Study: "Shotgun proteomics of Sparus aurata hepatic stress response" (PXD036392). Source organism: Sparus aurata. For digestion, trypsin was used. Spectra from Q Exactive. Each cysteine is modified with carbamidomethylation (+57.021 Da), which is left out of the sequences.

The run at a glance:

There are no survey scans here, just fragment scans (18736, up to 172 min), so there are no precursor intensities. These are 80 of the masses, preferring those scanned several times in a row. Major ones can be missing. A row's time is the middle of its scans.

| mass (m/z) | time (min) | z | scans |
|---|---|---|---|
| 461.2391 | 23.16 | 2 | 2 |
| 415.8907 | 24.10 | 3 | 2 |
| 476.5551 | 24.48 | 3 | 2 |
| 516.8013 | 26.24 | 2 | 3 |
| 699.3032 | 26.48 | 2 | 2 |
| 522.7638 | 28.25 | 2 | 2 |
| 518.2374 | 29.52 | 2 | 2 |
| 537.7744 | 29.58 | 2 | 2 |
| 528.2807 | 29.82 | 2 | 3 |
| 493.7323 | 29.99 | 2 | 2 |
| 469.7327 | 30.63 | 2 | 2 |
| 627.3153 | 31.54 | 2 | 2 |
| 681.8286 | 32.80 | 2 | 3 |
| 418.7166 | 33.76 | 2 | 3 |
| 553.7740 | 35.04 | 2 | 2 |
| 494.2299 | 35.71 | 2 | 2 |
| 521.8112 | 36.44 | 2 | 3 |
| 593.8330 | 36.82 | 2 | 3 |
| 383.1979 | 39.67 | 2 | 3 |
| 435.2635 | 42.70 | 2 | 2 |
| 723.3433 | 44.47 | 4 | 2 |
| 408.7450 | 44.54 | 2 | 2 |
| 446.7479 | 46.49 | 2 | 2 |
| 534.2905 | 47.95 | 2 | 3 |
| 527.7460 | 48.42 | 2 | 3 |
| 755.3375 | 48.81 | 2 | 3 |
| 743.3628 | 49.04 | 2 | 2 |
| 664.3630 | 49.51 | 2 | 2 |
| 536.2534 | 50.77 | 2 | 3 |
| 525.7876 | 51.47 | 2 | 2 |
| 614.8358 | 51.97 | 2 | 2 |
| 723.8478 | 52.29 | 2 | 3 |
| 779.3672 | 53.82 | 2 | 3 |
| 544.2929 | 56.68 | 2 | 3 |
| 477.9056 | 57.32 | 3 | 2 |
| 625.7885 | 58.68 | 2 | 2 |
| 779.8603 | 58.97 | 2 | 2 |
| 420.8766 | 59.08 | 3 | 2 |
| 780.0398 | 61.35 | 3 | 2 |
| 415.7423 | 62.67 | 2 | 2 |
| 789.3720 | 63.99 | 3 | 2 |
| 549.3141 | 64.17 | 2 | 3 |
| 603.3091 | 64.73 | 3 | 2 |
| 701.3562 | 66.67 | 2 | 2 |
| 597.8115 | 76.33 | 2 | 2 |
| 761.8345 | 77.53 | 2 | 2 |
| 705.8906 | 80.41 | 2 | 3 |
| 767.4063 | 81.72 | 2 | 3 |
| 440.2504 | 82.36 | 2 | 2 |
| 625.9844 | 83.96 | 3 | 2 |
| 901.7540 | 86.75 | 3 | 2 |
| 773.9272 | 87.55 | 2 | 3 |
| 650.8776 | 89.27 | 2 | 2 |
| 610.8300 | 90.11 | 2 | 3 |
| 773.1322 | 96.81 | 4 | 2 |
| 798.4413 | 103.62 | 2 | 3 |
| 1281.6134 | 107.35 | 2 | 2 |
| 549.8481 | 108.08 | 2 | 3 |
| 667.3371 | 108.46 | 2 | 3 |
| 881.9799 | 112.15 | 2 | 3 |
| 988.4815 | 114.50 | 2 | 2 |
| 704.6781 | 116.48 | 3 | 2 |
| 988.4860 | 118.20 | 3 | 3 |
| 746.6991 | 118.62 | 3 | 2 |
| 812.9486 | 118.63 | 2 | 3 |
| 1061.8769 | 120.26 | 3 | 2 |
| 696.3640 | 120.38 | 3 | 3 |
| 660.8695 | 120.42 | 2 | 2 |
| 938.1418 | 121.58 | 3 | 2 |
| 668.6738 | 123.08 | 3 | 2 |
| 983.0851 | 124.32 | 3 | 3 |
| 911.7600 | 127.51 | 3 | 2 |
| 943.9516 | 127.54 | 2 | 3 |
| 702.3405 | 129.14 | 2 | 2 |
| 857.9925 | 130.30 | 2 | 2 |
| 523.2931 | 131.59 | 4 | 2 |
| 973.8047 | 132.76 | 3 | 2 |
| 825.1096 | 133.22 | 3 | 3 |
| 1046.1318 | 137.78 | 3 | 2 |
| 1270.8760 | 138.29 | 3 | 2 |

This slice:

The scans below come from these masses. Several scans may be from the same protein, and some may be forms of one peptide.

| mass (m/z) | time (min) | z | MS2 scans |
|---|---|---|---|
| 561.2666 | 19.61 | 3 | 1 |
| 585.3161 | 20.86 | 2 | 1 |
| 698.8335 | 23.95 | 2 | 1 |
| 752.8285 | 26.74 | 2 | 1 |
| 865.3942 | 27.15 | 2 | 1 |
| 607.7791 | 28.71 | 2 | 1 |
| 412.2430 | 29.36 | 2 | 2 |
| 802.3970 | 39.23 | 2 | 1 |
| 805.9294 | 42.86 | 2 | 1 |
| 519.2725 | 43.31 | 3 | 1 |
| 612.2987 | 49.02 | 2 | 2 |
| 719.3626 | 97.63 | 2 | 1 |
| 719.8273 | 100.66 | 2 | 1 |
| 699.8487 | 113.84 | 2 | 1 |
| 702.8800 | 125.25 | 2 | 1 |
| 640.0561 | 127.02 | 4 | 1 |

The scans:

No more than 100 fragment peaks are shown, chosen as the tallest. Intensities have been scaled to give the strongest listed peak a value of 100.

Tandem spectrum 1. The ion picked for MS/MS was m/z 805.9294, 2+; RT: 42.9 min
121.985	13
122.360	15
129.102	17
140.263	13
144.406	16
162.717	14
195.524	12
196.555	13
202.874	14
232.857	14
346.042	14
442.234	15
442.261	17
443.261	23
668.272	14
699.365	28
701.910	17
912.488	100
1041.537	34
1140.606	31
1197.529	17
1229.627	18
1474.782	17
Explained peaks:
699.365  b7
912.488  y10
1041.537  y11
1140.606  y12
Plausible peptides: {"KGDGLVEPGLASGPSAR": "possible, 60%"}
Protein: Peroxisomal bifunctional enzyme (EHHADH, A0A671Z256), if the peptide is right

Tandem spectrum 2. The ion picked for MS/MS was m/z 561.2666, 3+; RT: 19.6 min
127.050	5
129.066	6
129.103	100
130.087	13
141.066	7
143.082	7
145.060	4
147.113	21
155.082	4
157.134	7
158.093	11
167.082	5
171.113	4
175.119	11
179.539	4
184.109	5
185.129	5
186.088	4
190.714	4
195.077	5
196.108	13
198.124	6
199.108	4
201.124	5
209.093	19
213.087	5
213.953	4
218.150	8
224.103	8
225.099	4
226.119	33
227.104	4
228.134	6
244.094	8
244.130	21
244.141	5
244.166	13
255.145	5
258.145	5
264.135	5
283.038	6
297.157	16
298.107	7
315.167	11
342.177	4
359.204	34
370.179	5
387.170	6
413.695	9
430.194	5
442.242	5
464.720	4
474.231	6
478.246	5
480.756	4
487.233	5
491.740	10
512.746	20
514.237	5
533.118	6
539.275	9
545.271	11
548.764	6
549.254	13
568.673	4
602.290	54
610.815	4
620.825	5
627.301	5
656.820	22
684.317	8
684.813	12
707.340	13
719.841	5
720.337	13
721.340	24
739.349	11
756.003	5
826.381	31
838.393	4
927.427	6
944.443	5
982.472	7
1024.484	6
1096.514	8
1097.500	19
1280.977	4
Explained peaks:
129.066  internal GA
158.093  y1-17
175.119  y1
186.088  internal AN
225.099  internal SH
226.119  b2-18
227.104  b2-17
244.094  internal GAD
244.130  b2
255.145  y2-17
264.135  y5-18^2+
297.157  b3-18
315.167  b3
342.177  y3-17
359.204  y3
370.179  y7^2+
413.695  y8^2+
474.231  y4
491.740  y10^2+
545.271  y5
549.254  y11^2+
602.290  y6
627.301  y13^2+
684.317  y14^2+
684.813  y14^2+ M+1
719.841  y15^2+
721.340  y7-18
739.349  y7
826.381  y8
982.472  y10
1097.500  y11
Plausible peptides: {"DKANGVN[Deamidated]GVSHGADSPR": "likely, 80%", "DKAN[Deamidated]GVNGVSHGADSPR": "unlikely, 15%"}
Protein: Translocating chain-associated membrane protein (TRAM1L1, A0A671Y989)

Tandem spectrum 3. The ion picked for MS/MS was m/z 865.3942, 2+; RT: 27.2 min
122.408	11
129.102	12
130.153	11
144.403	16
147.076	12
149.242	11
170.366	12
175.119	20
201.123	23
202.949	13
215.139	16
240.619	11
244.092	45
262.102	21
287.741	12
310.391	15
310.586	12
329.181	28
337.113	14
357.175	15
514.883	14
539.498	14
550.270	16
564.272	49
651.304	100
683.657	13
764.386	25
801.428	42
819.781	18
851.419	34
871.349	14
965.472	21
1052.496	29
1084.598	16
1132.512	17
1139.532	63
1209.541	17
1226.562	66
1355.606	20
Explained peaks:
147.076  a2
175.119  y1
201.123  internal SL
244.092  b3-18
262.102  b3
357.175  b4-18
564.272  y5
651.304  y6
764.386  y7
851.419  y8
965.472  y9
1052.496  y10
1139.532  y11
1209.541  y12-17
1226.562  y12
1355.606  y13
Plausible peptides: {"SSSLESSSNSISSSTNR": "confident, 99%"}
Protein: Septin 9a (SEPTIN9, A0A671XAH9)

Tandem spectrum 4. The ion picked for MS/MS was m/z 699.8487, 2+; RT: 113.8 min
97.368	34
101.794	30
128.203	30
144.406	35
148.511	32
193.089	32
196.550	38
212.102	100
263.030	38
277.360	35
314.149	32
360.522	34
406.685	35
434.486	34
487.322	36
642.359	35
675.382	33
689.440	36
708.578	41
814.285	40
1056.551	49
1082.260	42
Explained peaks:
212.102  b3
487.322  y5
675.382  y7
1056.551  y10
Plausible peptides: {"GGPMFYAGMVGLAK": "probable, 90%"}
Protein: Peroxisomal bifunctional enzyme (EHHADH, A0A671Z256)

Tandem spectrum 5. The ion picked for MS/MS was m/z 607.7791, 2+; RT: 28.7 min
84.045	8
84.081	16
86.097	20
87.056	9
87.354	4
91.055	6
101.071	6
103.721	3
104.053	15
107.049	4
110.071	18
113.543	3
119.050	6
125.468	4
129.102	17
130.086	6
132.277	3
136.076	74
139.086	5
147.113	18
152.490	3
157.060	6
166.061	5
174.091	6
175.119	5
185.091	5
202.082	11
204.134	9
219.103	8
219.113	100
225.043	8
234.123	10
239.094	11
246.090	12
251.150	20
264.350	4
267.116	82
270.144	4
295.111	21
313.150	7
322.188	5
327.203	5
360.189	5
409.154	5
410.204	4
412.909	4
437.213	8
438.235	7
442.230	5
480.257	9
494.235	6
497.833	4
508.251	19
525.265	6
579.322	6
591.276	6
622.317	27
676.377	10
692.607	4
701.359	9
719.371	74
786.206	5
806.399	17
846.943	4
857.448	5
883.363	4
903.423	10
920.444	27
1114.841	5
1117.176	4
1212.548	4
Explained peaks:
84.045  Imm-Q-17
84.081  Imm-K-17
87.056  Imm-N
101.071  Imm-Q
104.053  Imm-M
129.102  y1-18
130.086  y1-17
136.076  Imm-Y
147.113  y1
185.091  internal SP
202.082  internal NS
246.090  internal MN
267.116  a2
295.111  b2
313.150  internal PSQ
360.189  y6^2+
409.154  b3
410.204  internal PPSQ
438.235  y3
525.265  y4
622.317  y5
701.359  y6-18
719.371  y6
806.399  y7
903.423  y8-17
920.444  y8
Plausible peptides: {"YMNSPPSQYK": "confident, 99%"}
Protein: Dicarboxylate carrier UCP2 (UCP1, A0A671VW90)

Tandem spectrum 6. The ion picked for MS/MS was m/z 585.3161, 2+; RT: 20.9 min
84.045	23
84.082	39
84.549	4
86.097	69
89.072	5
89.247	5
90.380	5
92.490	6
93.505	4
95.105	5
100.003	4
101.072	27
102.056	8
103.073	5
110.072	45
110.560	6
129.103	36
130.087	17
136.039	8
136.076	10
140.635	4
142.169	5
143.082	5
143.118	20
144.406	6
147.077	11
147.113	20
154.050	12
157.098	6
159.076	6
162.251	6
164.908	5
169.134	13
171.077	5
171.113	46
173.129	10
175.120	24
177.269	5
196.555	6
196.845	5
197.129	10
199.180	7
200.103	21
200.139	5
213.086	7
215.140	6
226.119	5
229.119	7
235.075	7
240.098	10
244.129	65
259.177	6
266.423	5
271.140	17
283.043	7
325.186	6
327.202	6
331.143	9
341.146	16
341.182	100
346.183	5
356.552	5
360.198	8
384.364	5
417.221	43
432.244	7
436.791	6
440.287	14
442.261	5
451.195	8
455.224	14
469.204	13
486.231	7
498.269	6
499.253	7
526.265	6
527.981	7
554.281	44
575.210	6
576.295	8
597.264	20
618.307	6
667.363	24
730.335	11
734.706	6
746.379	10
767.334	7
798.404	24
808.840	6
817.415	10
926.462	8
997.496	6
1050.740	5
Explained peaks:
84.045  Imm-Q-17
86.097  Imm-L/I
101.072  Imm-Q
110.072  Imm-H
143.118  a2
171.113  b2
175.120  y1
271.140  internal AAQ
331.143  internal AQM
360.198  y4
417.221  y5
455.224  y9-17^2+
499.253  y10^2+
554.281  y6
667.363  y7
798.404  y8
926.462  y9
997.496  y10
Plausible peptides: {"VAAQMLHGGGAR via the M+2 peak": "probable, 90%"}
Protein: Carnitine O-acetyltransferase (CRAT, A0A671UIP2)

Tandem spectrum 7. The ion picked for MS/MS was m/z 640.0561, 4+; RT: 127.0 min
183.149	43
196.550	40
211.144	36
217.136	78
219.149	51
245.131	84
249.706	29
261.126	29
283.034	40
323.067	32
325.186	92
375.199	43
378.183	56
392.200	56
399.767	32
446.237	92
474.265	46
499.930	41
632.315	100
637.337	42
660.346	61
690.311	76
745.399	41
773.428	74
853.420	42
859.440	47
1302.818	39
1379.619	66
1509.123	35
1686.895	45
Explained peaks:
217.136  a2
245.131  b2
261.126  y2-17
325.186  internal PLN
378.183  internal MFV
392.200  b3
690.311  y12^2+
853.420  y7
1379.619  y12
Plausible peptides: {"IMFVFESPLNPGNEEMGHHLMK": "possible, 60%"}
Protein: 4-hydroxyphenylpyruvate dioxygenase (hpda, A0A671TRB6), if the peptide is right

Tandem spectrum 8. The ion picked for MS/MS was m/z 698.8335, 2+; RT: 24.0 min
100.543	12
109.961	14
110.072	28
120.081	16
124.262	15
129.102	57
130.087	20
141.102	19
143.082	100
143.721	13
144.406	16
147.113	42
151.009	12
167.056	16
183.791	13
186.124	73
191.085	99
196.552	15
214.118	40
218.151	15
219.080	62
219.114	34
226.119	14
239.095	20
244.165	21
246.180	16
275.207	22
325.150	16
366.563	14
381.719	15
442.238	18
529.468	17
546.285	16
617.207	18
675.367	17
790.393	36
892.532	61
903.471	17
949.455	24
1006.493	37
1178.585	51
Explained peaks:
129.102  y1-18
130.087  y1-17
147.113  y1
191.085  a2
219.080  b2
275.207  y2
546.285  y10^2+
675.367  y6
790.393  y7
903.471  y8
1178.585  y11
Plausible peptides: {"SMSSTLDDGEVKK": "confident, 99%"}
Protein: VAMP (vesicle-associated membrane protein)-associated protein B and C (VAPB, A0A671TZ46)

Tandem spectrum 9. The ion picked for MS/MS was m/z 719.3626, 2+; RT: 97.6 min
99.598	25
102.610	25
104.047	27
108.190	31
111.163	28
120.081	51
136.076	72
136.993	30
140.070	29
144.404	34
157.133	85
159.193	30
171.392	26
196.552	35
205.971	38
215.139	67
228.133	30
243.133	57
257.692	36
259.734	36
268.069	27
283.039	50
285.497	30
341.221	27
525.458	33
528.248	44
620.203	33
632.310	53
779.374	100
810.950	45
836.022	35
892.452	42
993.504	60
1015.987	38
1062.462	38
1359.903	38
Explained peaks:
120.081  Imm-F
215.139  a2
243.133  b2
528.248  b5-18
632.310  y6
779.374  y7
892.452  y8
993.504  y9
Plausible peptides: {"ELMATLFNSGQAR": "probable, 90%"}
Protein: Peroxisomal bifunctional enzyme (EHHADH, A0A671Z256)

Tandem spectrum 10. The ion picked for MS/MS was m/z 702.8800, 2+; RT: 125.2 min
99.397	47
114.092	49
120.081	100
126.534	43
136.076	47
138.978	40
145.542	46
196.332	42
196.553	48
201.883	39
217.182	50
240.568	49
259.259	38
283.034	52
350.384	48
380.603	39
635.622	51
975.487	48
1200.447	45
Explained peaks:
975.487  y8
Plausible peptides: {"ISTKAICLQDQK": "possible, 55%"}
Protein: ADAM metallopeptidase with thrombospondin type 1 motif 18 (ADAMTS18, A0A671TUK4), if the peptide is right

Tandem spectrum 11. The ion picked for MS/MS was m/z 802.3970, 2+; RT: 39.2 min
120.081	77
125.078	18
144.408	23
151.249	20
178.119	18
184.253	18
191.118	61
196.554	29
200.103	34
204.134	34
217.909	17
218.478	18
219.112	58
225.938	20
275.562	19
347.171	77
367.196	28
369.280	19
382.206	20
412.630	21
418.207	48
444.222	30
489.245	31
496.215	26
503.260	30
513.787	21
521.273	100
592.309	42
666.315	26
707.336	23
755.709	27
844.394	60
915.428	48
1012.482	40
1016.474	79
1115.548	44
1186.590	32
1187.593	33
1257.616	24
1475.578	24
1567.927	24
Explained peaks:
120.081  Imm-F
191.118  a2
200.103  internal QA
204.134  y2
219.112  b2
347.171  b3
367.196  y3
418.207  b4
489.245  b5
521.273  y5
592.309  y6
707.336  y7
844.394  y8
915.428  y9
1012.482  b10
1016.474  y10
1115.548  y11
1186.590  y12
1187.593  y12 M+1
1257.616  y13
Plausible peptides: {"AFQAAVTAHDAPGYGK": "confident, 99%"}
Protein: Nipsnap homolog 3A (C. elegans) (NIPSNAP3B, A0A671TW62)

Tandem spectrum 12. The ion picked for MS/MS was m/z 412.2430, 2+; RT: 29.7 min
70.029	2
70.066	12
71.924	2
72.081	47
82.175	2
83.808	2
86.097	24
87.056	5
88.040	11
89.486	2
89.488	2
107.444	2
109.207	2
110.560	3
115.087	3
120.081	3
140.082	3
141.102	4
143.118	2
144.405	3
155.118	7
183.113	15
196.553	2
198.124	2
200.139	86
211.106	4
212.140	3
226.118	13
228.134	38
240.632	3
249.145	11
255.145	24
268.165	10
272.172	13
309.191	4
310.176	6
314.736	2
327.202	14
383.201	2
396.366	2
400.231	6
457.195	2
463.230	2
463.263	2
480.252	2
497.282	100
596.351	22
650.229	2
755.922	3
Explained peaks: no assignments
Plausible peptides: unidentified

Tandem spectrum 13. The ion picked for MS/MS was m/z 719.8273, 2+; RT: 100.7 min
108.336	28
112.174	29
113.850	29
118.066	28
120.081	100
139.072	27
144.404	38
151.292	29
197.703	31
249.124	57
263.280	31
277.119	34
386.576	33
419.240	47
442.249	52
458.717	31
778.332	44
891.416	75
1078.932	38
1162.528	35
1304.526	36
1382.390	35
Explained peaks:
120.081  Imm-F
249.124  a2
277.119  b2
419.240  y3
778.332  y6
891.416  y7
1162.528  y10
Plausible peptides: {"FEGDVLDEDFPR": "probable, 90%"}
Protein: Vitronectin (VTN, A0A671WA49)

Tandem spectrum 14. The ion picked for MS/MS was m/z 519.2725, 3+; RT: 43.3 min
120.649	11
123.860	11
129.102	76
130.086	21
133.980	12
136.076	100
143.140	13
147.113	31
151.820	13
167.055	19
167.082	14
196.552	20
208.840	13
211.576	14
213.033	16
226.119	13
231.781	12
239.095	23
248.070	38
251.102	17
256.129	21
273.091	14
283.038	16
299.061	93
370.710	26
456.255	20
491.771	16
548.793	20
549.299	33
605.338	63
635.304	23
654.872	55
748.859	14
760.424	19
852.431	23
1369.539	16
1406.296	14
Explained peaks:
248.070  b2
370.710  y6^2+
456.255  y4
491.771  y8^2+
548.793  y9^2+
605.338  y10^2+
654.872  y11^2+
852.431  y7-17
Plausible peptides: {"SCVLNLEQRPSPR": "confident, 99%"}
Protein: Sulfotransferase (LOC115570925, A0A671VI54)

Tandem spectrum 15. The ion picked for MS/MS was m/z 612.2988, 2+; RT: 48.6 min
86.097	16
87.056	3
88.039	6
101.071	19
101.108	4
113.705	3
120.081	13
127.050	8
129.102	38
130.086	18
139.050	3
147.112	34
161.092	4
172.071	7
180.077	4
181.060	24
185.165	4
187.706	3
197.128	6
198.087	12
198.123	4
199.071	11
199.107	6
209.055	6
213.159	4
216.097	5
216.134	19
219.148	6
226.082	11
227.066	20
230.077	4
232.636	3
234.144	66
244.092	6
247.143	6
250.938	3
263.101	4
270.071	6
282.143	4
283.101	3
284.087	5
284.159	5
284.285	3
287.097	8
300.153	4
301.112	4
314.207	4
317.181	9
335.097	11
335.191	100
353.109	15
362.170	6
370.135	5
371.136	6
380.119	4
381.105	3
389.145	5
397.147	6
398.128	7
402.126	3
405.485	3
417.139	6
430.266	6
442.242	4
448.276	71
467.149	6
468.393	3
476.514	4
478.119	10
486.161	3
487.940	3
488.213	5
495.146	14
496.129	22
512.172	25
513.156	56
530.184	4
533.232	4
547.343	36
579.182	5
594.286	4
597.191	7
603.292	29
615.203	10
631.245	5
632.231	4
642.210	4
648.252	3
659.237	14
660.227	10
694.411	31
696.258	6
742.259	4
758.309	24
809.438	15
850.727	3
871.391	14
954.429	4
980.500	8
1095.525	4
Explained peaks:
86.097  Imm-L/I
87.056  Imm-N
88.039  Imm-D
101.071  a1
101.108  Imm-K
120.081  Imm-F
129.102  y1-18
130.086  y1-17
147.112  y1
172.071  internal GN
185.165  internal VI-28
213.159  internal VI
216.097  a2
216.134  y2-18
219.148  internal FV-28
226.082  b2-18
227.066  b2-17
230.077  internal ND
234.144  y2
244.092  b2
247.143  internal FV
263.101  internal DF
283.101  b3-18
284.087  b3-17
287.097  internal N[Deamidated]GN
301.112  b3
314.207  internal VIT
317.181  y3-18
335.191  y3
362.170  internal DFV
397.147  b4-18
398.128  b4-17
402.126  internal N[Deamidated]GND
430.266  y4-18
448.276  y4
512.172  b5-18
513.156  b5-17
530.184  b5
547.343  y5
603.292  prec-18^2+
659.237  b6-18
660.227  b6-17
694.411  y6
758.309  b7-18
809.438  y7
871.391  b8-18
980.500  y9
1095.525  y10
Plausible peptides: {"QN[Deamidated]GNDFVITSK": "confident, 99%"}
Protein: Fatty acid-binding protein, liver-type (Q4QY75)

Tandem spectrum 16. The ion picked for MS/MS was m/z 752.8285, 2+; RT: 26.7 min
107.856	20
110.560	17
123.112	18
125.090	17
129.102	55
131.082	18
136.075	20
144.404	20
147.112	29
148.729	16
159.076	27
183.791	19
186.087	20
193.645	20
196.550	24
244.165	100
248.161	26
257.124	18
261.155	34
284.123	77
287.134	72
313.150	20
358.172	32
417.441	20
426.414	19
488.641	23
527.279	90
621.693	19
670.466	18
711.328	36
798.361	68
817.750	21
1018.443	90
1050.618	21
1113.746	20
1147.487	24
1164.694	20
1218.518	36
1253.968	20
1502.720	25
Explained peaks:
129.102  y1-18
131.082  a2
136.075  Imm-Y
147.112  y1
159.076  b2
257.124  internal GQA
261.155  y2
287.134  b3
358.172  b4
711.328  y6
798.361  y7
1018.443  y9
1147.487  y10
1218.518  y11
Plausible peptides: {"TGQAEGYSYTDANK": "confident, 99%"}
Protein: Cytochrome c, somatic (CYCS, A0A2D1CH23)

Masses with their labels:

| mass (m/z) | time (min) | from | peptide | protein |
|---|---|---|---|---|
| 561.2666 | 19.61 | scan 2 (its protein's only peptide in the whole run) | DKANGVN[Deamidated]GVSHGADSPR (site uncertain) | TRAM1L1 (rests on one peptide) |
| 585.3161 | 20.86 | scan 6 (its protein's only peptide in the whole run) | VAAQMLHGGGAR via the M+2 peak | CRAT (rests on one peptide) |
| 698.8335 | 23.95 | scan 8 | SMSSTLDDGEVKK | VAPB |
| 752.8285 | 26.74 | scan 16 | TGQAEGYSYTDANK | CYCS |
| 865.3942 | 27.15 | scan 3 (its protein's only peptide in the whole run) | SSSLESSSNSISSSTNR | SEPTIN9 (rests on one peptide) |
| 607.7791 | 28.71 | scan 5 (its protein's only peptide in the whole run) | YMNSPPSQYK | UCP1 (rests on one peptide) |
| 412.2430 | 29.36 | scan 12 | not assigned | - |
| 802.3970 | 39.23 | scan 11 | AFQAAVTAHDAPGYGK | NIPSNAP3B |
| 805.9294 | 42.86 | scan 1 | KGDGLVEPGLASGPSAR (uncertain) | EHHADH, if the peptide is right |
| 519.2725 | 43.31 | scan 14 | SCVLNLEQRPSPR | Sulfotransferase (A0A671VI54) |
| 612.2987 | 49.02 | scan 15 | QN[Deamidated]GNDFVITSK | Fatty acid-binding protein, liver-type (Q4QY75) |
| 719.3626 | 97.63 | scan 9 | ELMATLFNSGQAR | EHHADH |
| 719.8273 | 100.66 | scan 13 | FEGDVLDEDFPR | VTN |
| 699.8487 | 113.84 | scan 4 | GGPMFYAGMVGLAK | EHHADH |
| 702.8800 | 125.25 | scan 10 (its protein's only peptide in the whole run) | ISTKAICLQDQK (uncertain) | ADAMTS18, if the peptide is right (rests on one peptide) |
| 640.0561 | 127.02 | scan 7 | IMFVFESPLNPGNEEMGHHLMK (uncertain) | hpda, if the peptide is right |

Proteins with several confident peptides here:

- Scans 4 and 9: 2 peptides of Peroxisomal bifunctional enzyme (EHHADH, A0A671Z256). These scans cover residues 253-265 and 657-670 of its 719 residues. Scan 1 may belong here too.